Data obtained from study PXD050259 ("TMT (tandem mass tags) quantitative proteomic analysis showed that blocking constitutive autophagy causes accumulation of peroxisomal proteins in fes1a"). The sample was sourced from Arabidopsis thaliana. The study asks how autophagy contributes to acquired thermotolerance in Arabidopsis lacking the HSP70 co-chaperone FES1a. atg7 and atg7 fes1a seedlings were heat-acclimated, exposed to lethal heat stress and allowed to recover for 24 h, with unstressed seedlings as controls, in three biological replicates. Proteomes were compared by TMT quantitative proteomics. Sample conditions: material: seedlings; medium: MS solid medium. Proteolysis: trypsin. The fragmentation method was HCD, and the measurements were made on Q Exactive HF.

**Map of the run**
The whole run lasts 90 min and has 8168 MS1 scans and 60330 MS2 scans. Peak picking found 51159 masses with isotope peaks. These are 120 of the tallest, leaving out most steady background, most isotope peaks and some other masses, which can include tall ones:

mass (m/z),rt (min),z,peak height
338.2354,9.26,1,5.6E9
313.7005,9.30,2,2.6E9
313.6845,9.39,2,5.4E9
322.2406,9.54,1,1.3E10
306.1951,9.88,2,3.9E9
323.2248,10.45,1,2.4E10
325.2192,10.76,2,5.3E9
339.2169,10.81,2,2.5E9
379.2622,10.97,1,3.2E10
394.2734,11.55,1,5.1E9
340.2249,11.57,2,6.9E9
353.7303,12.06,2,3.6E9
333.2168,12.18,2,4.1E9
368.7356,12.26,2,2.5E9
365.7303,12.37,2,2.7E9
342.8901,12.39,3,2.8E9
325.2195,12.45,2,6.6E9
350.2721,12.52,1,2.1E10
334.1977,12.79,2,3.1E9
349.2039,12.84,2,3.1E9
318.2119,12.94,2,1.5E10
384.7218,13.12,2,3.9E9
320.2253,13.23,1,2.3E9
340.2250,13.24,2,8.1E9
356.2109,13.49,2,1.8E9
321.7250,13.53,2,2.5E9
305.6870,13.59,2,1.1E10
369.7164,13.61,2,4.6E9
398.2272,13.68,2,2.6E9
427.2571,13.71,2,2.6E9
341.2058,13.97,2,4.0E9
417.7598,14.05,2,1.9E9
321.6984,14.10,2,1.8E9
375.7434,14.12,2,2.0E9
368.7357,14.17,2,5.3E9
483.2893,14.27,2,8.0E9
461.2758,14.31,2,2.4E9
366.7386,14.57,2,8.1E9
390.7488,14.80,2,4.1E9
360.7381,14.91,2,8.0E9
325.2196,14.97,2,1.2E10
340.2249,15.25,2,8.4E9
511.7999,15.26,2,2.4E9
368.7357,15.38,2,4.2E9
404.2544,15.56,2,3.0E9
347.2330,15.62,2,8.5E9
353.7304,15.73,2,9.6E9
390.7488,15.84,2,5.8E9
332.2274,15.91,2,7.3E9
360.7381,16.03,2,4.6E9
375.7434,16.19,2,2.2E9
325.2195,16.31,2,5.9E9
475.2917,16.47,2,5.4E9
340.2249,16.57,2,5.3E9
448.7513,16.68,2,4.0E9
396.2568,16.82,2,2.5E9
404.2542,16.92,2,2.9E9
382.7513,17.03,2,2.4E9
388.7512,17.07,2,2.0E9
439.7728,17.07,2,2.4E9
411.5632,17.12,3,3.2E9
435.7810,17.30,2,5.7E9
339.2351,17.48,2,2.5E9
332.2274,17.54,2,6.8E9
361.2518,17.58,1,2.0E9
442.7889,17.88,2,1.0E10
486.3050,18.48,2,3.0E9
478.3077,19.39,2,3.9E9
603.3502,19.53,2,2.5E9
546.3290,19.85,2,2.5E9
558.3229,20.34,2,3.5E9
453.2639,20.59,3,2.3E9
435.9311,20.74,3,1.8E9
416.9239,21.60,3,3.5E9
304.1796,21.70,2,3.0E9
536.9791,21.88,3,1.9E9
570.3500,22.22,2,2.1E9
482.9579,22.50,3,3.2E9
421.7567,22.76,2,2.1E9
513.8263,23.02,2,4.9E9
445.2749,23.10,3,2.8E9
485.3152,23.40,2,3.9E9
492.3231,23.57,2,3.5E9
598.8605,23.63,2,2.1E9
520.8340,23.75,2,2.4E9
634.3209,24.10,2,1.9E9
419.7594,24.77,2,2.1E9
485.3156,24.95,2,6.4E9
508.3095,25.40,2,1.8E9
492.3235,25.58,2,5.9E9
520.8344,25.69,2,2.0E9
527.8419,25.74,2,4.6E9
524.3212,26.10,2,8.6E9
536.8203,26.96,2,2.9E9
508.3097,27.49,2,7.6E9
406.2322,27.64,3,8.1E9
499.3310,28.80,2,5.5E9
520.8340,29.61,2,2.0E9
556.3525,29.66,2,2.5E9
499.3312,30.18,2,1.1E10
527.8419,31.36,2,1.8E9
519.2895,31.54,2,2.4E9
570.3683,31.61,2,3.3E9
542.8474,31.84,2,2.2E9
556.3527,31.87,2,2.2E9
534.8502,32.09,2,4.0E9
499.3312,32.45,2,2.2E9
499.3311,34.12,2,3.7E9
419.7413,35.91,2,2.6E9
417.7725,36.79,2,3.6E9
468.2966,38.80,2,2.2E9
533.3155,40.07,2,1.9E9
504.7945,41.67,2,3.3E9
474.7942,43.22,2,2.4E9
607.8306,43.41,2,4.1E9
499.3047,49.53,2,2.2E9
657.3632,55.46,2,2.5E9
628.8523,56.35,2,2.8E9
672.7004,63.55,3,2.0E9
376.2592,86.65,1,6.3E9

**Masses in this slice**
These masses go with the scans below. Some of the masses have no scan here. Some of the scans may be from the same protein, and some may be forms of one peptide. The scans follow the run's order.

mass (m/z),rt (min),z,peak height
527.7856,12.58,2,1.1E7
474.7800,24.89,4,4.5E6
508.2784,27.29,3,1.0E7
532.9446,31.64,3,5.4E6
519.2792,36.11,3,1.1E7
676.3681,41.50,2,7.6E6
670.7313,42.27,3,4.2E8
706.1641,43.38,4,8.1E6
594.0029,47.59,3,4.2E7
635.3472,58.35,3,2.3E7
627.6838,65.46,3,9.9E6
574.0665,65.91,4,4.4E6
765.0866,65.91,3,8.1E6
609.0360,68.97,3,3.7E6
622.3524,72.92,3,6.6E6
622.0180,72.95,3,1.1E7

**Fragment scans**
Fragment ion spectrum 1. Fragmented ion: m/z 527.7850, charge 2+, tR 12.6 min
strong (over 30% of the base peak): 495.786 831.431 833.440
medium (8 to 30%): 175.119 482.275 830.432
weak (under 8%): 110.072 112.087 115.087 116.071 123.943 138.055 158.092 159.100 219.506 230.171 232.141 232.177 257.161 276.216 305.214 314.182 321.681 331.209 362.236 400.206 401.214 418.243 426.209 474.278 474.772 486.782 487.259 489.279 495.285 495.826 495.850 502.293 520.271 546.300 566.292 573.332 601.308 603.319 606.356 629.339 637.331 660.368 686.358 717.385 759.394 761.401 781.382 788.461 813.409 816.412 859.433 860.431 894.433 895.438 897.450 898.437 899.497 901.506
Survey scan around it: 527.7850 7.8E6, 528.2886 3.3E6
Matches: {"[TMTpro]-GM[Oxidation]GASGVR": "probable, 90%"}
Explained peaks:
m/z 112.087: imm(R-NH3)
m/z 158.092: y1-NH3
m/z 175.119: y1
m/z 257.161: y2-NH3
m/z 305.214: tag ion
m/z 314.182: y3-NH3
m/z 331.209: y3
m/z 362.236: b1
m/z 401.214: y4-NH3
m/z 418.243: y4
m/z 489.279: y5
m/z 495.786: precursor-CH4SO++
m/z 502.293: b3-CH4SO
m/z 546.300: y6
m/z 566.292: b3
m/z 573.332: b4-CH4SO
m/z 629.339: y7-CH4SO
m/z 637.331: b4
m/z 660.368: b5-CH4SO
m/z 717.385: b6-CH4SO
m/z 781.382: b6

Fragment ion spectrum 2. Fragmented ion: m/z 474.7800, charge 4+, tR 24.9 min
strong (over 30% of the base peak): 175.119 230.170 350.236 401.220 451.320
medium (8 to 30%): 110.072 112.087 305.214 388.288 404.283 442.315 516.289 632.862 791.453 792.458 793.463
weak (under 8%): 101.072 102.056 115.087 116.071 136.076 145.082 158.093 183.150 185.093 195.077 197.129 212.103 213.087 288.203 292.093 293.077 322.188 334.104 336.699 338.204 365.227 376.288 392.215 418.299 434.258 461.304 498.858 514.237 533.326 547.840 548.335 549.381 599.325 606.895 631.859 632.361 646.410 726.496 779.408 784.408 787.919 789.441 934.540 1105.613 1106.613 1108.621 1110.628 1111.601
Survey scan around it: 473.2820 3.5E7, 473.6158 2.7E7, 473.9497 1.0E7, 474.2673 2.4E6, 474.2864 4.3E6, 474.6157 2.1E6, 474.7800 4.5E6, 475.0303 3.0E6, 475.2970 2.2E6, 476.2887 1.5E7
Matches: {"[TMTpro]-IK[TMTpro]EDERNNIR via the M+1 peak": "confident, 99%"}
Explained peaks:
m/z 102.056: imm(E)
m/z 112.087: imm(R-NH3)
m/z 158.093: y1-NH3
m/z 175.119: y1
m/z 288.203: y2
m/z 305.214: tag ion
m/z 336.699: y5++
m/z 392.215: y6-H2O++
m/z 401.220: y6++
m/z 418.299: b1
m/z 514.237: ERNN internal
m/z 516.289: y4
m/z 547.840: b4++
m/z 784.408: y6-NH3

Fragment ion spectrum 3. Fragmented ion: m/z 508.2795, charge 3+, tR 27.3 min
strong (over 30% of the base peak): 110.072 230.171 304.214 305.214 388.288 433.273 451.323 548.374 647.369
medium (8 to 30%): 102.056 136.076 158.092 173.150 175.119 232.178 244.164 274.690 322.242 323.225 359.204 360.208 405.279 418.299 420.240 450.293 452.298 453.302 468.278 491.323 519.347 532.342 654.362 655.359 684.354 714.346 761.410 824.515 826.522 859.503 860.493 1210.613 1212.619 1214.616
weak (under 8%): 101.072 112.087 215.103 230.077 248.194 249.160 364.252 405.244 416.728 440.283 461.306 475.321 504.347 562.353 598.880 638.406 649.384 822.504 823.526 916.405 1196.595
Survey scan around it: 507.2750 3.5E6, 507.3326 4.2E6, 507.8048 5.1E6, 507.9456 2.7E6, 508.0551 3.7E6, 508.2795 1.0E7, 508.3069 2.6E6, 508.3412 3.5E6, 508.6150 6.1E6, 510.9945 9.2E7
Matches: {"[TMTpro]-YMDSDK[TMTpro]R": "possible, 50%"}
Explained peaks:
m/z 112.087: imm(R-NH3)
m/z 136.076: imm(Y)
m/z 158.092: y1-NH3
m/z 175.119: y1
m/z 304.214: y2++
m/z 305.214: tag ion
m/z 405.244: y4++
m/z 440.283: a1
m/z 468.278: b1
m/z 714.346: b3
m/z 916.405: b5

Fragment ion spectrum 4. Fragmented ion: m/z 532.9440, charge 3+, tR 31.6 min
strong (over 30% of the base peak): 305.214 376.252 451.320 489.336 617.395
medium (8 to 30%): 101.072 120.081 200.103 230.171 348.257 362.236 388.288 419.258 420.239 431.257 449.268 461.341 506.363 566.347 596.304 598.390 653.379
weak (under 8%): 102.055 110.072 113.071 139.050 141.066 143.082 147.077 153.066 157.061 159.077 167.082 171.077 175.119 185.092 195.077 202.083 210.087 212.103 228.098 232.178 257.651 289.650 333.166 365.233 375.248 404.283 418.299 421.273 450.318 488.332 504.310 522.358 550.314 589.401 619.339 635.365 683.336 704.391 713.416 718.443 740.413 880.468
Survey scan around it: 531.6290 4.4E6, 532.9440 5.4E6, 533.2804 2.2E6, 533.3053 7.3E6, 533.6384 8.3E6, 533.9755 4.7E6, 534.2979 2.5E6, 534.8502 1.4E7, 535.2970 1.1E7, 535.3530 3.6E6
Matches: {"[TMTpro]-GSM[Oxidation]SSNDFK[TMTpro]": "confident, 99%"}
Explained peaks:
m/z 120.081: imm(F)
m/z 305.214: tag ion
m/z 362.236: b1
m/z 421.273: a2
m/z 431.257: b2-H2O
m/z 449.268: b2
m/z 451.320: y1
m/z 596.304: b3
m/z 598.390: y2
m/z 619.339: b4-CH4SO
m/z 683.336: b4
m/z 713.416: y3

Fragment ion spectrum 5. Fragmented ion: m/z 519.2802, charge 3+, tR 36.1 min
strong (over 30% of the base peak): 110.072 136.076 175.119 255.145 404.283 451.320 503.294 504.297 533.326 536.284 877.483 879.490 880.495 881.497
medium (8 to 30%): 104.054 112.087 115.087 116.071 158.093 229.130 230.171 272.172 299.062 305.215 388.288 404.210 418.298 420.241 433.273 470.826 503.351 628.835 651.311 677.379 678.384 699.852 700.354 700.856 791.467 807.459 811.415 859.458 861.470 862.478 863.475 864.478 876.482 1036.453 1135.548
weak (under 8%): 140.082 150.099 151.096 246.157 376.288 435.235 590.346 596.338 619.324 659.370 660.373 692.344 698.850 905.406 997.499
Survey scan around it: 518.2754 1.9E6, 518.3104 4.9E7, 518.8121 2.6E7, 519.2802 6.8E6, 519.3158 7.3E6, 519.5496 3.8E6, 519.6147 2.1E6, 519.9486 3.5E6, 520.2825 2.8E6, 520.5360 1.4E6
Matches: {"[TMTpro]-VVMDRDTYPR": "confident, 99%"}
Explained peaks:
m/z 104.054: imm(M)
m/z 112.087: imm(R-NH3)
m/z 136.076: imm(Y)
m/z 158.093: y1-NH3
m/z 175.119: y1
m/z 255.145: y2-NH3
m/z 272.172: y2
m/z 305.215: tag ion
m/z 376.288: a1
m/z 404.210: y6++
m/z 404.283: b1
m/z 435.235: y3
m/z 503.351: b2
m/z 536.284: y4
m/z 651.311: y5
m/z 905.406: y7-NH3
m/z 1036.453: y8-NH3

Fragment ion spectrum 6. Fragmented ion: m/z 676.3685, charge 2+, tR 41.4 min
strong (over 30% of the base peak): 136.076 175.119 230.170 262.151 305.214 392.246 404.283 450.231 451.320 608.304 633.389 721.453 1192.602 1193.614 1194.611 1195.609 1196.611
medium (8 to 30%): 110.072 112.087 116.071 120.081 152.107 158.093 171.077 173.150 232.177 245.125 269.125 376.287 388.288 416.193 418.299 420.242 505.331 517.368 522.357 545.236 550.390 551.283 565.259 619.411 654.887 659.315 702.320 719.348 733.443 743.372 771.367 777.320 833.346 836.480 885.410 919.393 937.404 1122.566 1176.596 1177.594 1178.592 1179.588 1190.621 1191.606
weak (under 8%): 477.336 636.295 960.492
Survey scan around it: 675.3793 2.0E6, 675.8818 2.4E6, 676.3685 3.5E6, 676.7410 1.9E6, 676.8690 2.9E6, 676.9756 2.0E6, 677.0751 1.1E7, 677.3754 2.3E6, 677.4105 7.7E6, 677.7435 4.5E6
Matches: {"[TMTpro]-SLQPSC[Carbamidomethyl]LSR": "likely, 65%"}
Explained peaks:
m/z 112.087: imm(R-NH3)
m/z 158.093: y1-NH3
m/z 175.119: y1
m/z 245.125: y2-NH3
m/z 262.151: y2
m/z 305.214: tag ion
m/z 392.246: b1
m/z 477.336: a2
m/z 505.331: b2
m/z 545.236: PSC[Carbamidomethyl]LS internal
m/z 633.389: b3
m/z 702.320: y6-NH3
m/z 719.348: y6
m/z 960.492: y8

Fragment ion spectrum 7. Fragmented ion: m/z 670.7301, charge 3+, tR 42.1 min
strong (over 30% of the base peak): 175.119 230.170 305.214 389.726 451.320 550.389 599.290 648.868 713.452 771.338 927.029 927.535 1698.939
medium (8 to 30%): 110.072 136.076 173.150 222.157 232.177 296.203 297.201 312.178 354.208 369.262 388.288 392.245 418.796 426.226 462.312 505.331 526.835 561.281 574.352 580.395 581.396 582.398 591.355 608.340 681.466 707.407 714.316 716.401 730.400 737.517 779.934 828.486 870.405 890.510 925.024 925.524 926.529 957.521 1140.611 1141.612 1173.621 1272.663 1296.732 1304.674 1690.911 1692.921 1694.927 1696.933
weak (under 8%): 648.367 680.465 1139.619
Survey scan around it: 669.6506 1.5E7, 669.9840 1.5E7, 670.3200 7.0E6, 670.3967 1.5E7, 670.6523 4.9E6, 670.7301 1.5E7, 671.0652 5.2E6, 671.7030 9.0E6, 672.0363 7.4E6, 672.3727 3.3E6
Matches: no peptide assigned

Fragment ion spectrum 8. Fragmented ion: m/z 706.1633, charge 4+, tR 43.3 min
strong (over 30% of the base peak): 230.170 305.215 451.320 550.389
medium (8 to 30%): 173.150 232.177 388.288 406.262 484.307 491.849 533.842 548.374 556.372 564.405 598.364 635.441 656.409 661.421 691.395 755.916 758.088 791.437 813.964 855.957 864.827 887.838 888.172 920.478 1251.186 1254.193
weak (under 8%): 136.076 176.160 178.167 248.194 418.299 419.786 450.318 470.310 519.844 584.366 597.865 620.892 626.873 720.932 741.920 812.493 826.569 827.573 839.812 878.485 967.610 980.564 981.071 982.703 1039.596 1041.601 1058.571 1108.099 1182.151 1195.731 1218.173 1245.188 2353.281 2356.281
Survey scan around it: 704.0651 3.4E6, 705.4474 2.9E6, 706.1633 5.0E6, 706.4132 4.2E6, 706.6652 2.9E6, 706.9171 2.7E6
Matches: {"[TMTpro]-TK[TMTpro]EVEGEEAEEK[TMTpro]VK[TMTpro]": "confident, 99%"}
Explained peaks:
m/z 305.215: tag ion
m/z 406.262: b1
m/z 419.786: b2++
m/z 451.320: y1
m/z 484.307: b3++
m/z 491.849: y3++
m/z 533.842: b4++
m/z 550.389: y2
m/z 556.372: y4++
m/z 598.364: b5++
m/z 620.892: y5++
m/z 626.873: b6++
m/z 656.409: y6++
m/z 661.421: K[TMTpro]EV internal
m/z 691.395: b7++
m/z 720.932: y7++
m/z 755.916: b8++
m/z 758.088: b12+++
m/z 791.437: b9++
m/z 813.964: y9++
m/z 855.957: b10++
m/z 878.485: y10++
m/z 920.478: b11++
m/z 967.610: b3

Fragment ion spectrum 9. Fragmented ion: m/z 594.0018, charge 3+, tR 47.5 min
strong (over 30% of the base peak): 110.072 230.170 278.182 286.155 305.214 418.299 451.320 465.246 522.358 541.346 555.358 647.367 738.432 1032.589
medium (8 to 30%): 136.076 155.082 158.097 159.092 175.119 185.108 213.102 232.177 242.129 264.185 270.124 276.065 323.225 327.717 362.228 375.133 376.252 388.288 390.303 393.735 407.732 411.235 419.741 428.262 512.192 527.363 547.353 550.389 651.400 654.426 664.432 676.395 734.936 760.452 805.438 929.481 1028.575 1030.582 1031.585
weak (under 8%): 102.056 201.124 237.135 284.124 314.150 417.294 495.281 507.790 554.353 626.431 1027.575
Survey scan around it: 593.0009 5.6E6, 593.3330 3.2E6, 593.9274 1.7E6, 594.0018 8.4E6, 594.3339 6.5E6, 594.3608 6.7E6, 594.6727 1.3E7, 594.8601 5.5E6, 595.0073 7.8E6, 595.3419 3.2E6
Matches: {"[TMTpro]-IHVC[Carbamidomethyl]DISEAK[TMTpro]": "confident, 99%"}
Explained peaks:
m/z 102.056: imm(E)
m/z 110.072: imm(H)
m/z 201.124: IS internal
m/z 237.135: HV internal
m/z 276.065: C[Carbamidomethyl]D internal
m/z 278.182: b2++
m/z 305.214: tag ion
m/z 327.717: b3++
m/z 375.133: VC[Carbamidomethyl]D internal
m/z 390.303: a1
m/z 407.732: b4++
m/z 418.299: b1
m/z 451.320: y1
m/z 465.246: b5++
m/z 512.192: HVC[Carbamidomethyl]D internal
m/z 522.358: y2
m/z 527.363: a2
m/z 555.358: b2
m/z 626.431: a3
m/z 651.400: y3
m/z 654.426: b3
m/z 738.432: y4
m/z 929.481: b5

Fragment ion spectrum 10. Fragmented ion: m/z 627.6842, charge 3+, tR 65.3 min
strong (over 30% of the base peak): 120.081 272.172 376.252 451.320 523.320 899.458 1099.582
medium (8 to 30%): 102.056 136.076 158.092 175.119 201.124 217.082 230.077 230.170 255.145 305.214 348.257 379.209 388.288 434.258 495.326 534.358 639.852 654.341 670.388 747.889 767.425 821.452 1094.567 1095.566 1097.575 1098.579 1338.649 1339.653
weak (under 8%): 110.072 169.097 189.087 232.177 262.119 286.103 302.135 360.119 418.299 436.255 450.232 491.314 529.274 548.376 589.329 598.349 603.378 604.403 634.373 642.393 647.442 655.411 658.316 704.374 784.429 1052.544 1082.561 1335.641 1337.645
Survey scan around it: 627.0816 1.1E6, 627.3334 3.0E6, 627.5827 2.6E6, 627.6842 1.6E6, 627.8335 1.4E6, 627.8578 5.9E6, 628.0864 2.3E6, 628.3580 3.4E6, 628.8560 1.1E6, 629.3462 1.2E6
Matches: {"[TMTpro]-YGEITDSVIM[Oxidation]K[TMTpro] via the M+1 peak": "possible, 50%"}
Explained peaks:
m/z 102.056: imm(E)
m/z 136.076: imm(Y)
m/z 305.214: tag ion
m/z 451.320: y1
m/z 534.358: y2-CH4SO
m/z 598.349: y2
m/z 647.442: y3-CH4SO
m/z 654.341: b3
m/z 767.425: b4

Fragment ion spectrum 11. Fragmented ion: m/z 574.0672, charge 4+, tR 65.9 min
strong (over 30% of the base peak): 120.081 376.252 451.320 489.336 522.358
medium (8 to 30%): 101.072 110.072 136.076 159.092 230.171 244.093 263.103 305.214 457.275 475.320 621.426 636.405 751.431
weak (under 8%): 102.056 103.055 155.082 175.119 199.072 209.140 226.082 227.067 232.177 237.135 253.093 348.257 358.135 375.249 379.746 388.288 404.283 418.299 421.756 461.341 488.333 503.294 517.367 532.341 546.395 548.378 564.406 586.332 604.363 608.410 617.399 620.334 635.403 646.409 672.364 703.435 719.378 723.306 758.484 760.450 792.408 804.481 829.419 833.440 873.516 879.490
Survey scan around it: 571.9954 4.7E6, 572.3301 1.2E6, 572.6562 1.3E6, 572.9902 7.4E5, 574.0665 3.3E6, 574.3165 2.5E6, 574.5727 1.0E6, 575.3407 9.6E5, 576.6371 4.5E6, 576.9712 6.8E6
Matches: {"[TMTpro]-ALFDQANENLDHVAK[TMTpro]": "confident, 99%"}
Explained peaks:
m/z 101.072: imm(Q)
m/z 102.056: imm(E)
m/z 110.072: imm(H)
m/z 120.081: imm(F)
m/z 209.140: HV-CO internal
m/z 237.135: HV internal
m/z 244.093: DQ internal
m/z 253.093: DH internal
m/z 263.103: FD internal
m/z 305.214: tag ion
m/z 348.257: a1
m/z 358.135: NEN internal
m/z 376.252: b1
m/z 379.746: y4++
m/z 451.320: y1
m/z 461.341: a2
m/z 489.336: b2
m/z 522.358: y2
m/z 608.410: a3
m/z 621.426: y3
m/z 636.405: b3
m/z 672.364: y9++
m/z 751.431: b4
m/z 758.484: y4
m/z 873.516: y5
m/z 879.490: b5

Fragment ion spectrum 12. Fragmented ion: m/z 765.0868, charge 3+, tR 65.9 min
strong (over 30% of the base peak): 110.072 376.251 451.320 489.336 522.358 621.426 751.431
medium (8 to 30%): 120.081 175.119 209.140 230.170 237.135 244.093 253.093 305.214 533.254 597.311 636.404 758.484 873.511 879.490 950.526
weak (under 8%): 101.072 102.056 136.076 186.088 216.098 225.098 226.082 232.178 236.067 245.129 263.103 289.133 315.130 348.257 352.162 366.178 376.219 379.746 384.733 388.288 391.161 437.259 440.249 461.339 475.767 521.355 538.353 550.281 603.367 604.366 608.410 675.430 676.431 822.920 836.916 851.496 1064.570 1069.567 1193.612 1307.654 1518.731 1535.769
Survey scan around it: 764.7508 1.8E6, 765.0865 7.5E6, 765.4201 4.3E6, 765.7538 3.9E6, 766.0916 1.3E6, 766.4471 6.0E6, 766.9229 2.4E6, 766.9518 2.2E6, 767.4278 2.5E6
Same neutral mass as scan 11, in a different charge state and at about the same time. The peaks in common include that scan's b4, b5, y1, y2, y3, y4, y4++ and y5.
Matches: {"[TMTpro]-ALFDQANENLDHVAK[TMTpro]": "confident, 99%"}
Explained peaks:
m/z 101.072: imm(Q)
m/z 102.056: imm(E)
m/z 110.072: imm(H)
m/z 120.081: imm(F)
m/z 186.088: AN internal
m/z 209.140: HV-CO internal
m/z 216.098: DQ-CO internal
m/z 225.098: DH-CO internal
m/z 237.135: HV internal
m/z 244.093: DQ internal
m/z 253.093: DH internal
m/z 263.103: FD internal
m/z 305.214: tag ion
m/z 315.130: DQA internal
m/z 348.257: a1
m/z 352.162: DHV internal
m/z 366.178: LDH internal
m/z 376.251: b1
m/z 379.746: y4++
m/z 391.161: FDQ internal
m/z 437.259: y5++
m/z 451.320: y1
m/z 461.339: a2
m/z 489.336: b2
m/z 522.358: y2
m/z 608.410: a3
m/z 621.426: y3
m/z 636.404: b3
m/z 751.431: b4
m/z 758.484: y4
m/z 836.916: b12++
m/z 851.496: a5
m/z 873.511: y5
m/z 879.490: b5
m/z 950.526: b6
m/z 1064.570: b7
m/z 1193.612: b8
m/z 1307.654: b9
m/z 1518.731: b11-NH3
m/z 1535.769: b11

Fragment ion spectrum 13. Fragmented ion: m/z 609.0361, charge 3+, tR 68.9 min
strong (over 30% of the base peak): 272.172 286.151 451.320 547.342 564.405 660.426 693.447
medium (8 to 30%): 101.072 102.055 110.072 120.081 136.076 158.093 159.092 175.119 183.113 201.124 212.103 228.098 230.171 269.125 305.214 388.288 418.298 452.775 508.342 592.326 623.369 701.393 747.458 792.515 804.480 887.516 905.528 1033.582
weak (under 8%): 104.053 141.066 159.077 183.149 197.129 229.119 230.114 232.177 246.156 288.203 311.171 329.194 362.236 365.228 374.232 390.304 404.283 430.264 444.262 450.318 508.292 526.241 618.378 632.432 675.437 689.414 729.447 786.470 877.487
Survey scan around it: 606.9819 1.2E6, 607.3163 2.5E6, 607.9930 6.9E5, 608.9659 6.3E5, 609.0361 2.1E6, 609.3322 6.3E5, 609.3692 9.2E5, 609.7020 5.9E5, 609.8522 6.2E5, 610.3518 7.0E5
Matches: {"[TMTpro]-IELSGTQVEIK[TMTpro]": "confident, 99%"}
Explained peaks:
m/z 101.072: imm(Q)
m/z 102.055: imm(E)
m/z 141.066: GT-H2O internal
m/z 159.077: GT internal
m/z 183.113: LS-H2O internal
m/z 201.124: LS internal
m/z 212.103: TQ-H2O internal
m/z 229.119: VE internal
m/z 230.114: TQ internal
m/z 305.214: tag ion
m/z 390.304: a1
m/z 418.298: b1
m/z 451.320: y1
m/z 547.342: b2
m/z 564.405: y2
m/z 632.432: a3
m/z 660.426: b3
m/z 675.437: y3-H2O
m/z 693.447: y3
m/z 729.447: b4-H2O
m/z 747.458: b4
m/z 786.470: b5-H2O
m/z 792.515: y4
m/z 804.480: b5
m/z 887.516: b6-H2O
m/z 905.528: b6
m/z 1033.582: b7

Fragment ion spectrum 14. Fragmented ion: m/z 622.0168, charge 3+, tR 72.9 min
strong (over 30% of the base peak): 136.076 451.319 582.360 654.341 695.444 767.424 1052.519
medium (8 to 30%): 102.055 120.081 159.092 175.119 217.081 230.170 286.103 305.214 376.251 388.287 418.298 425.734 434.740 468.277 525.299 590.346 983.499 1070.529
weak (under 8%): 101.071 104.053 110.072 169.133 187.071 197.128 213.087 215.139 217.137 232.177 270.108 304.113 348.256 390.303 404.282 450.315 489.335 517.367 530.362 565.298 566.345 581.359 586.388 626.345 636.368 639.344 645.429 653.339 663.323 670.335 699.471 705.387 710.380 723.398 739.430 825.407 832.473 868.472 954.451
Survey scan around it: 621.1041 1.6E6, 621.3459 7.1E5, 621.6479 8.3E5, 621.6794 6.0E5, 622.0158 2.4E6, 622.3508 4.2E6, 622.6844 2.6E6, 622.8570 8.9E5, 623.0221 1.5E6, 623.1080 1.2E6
Matches: {"[TMTpro]-YGEITDSVIMK[TMTpro]": "confident, 99%"}
Explained peaks:
m/z 102.055: imm(E)
m/z 104.053: imm(M)
m/z 136.076: imm(Y)
m/z 187.071: GE internal
m/z 197.128: IT-H2O internal
m/z 215.139: IT internal
m/z 217.081: TD internal
m/z 286.103: TDS-H2O internal
m/z 304.113: TDS internal
m/z 305.214: tag ion
m/z 451.319: y1
m/z 468.277: b1
m/z 525.299: b2
m/z 582.360: y2
m/z 626.345: a3
m/z 654.341: b3
m/z 695.444: y3
m/z 739.430: a4
m/z 767.424: b4
m/z 868.472: b5
m/z 983.499: b6
m/z 1052.519: b7-H2O
m/z 1070.529: b7

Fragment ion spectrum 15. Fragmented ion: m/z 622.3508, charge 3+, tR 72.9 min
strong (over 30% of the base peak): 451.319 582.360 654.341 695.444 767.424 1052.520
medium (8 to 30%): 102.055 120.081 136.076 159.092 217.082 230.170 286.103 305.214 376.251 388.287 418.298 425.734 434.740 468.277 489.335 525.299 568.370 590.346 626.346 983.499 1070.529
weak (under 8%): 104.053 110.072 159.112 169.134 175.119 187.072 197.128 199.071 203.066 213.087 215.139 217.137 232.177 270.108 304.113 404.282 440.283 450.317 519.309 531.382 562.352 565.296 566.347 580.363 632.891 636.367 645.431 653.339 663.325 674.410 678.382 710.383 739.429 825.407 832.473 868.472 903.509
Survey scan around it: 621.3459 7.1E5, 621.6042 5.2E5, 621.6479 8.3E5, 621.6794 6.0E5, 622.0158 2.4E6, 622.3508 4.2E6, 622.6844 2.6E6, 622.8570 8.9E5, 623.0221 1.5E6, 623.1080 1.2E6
Matches: {"[TMTpro]-YGEITDSVIMK[TMTpro] via the M+1 peak": "confident, 99%"}
Explained peaks:
m/z 102.055: imm(E)
m/z 104.053: imm(M)
m/z 136.076: imm(Y)
m/z 187.072: GE internal
m/z 197.128: IT-H2O internal
m/z 199.071: TD-H2O internal
m/z 203.066: DS internal
m/z 215.139: IT internal
m/z 217.082: TD internal
m/z 286.103: TDS-H2O internal
m/z 304.113: TDS internal
m/z 305.214: tag ion
m/z 440.283: a1
m/z 451.319: y1
m/z 468.277: b1
m/z 525.299: b2
m/z 582.360: y2
m/z 626.346: a3
m/z 654.341: b3
m/z 695.444: y3
m/z 739.429: a4
m/z 767.424: b4
m/z 868.472: b5
m/z 983.499: b6
m/z 1052.520: b7-H2O
m/z 1070.529: b7

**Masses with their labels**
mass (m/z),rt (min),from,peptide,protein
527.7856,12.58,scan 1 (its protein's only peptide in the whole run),[TMTpro]-GM[Oxidation]GASGVR,HSP23.5 (rests on one peptide)
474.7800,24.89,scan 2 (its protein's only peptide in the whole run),[TMTpro]-IK[TMTpro]EDERNNIR via the M+1 peak,HSP23.5 (rests on one peptide)
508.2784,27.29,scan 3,[TMTpro]-YMDSDK[TMTpro]R (uncertain),"OBGL, if the peptide is right"
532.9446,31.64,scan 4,[TMTpro]-GSM[Oxidation]SSNDFK[TMTpro],RRM domain-containing protein (A0A5S9Y9L8)
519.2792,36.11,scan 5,[TMTpro]-VVMDRDTYPR,CBF5
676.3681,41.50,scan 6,[TMTpro]-SLQPSC[Carbamidomethyl]LSR (uncertain),-
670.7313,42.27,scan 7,not assigned,-
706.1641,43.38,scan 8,[TMTpro]-TK[TMTpro]EVEGEEAEEK[TMTpro]VK[TMTpro],CBF5
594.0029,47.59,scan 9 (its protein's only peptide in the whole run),[TMTpro]-IHVC[Carbamidomethyl]DISEAK[TMTpro],At2g29340 (rests on one peptide)
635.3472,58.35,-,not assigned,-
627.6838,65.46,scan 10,[TMTpro]-YGEITDSVIM[Oxidation]K[TMTpro] via the M+1 peak (uncertain),"RRM domain-containing protein (A0A5S9Y9L8), if the peptide is right"
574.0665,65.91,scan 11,[TMTpro]-ALFDQANENLDHVAK[TMTpro],OBGL
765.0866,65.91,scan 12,[TMTpro]-ALFDQANENLDHVAK[TMTpro],OBGL
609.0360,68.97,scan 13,[TMTpro]-IELSGTQVEIK[TMTpro],RRM domain-containing protein (A0A5S9Y9L8)
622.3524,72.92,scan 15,[TMTpro]-YGEITDSVIMK[TMTpro] via the M+1 peak,RRM domain-containing protein (A0A5S9Y9L8)
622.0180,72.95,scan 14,[TMTpro]-YGEITDSVIMK[TMTpro],RRM domain-containing protein (A0A5S9Y9L8)

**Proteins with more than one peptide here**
- Scans 1 and 2: 2 peptides of 23.5 kDa heat shock protein, mitochondrial (HSP23.5, Q9FGM9). These scans cover residues 101-108 and 196-205 of its 210 residues.
- Scans 4, 13, 14 and 15: 3 peptides of RRM domain-containing protein (C24_LOCUS24044, A0A5S9Y9L8). These scans cover residues 65-75, 120-128 and 194-204 of its 424 residues. Scan 10 may belong here too.
- Scans 5 and 8: 2 peptides of H/ACA ribonucleoprotein complex subunit 4 (CBF5, Q9LD90). These scans cover residues 360-369 and 461-474 of its 565 residues.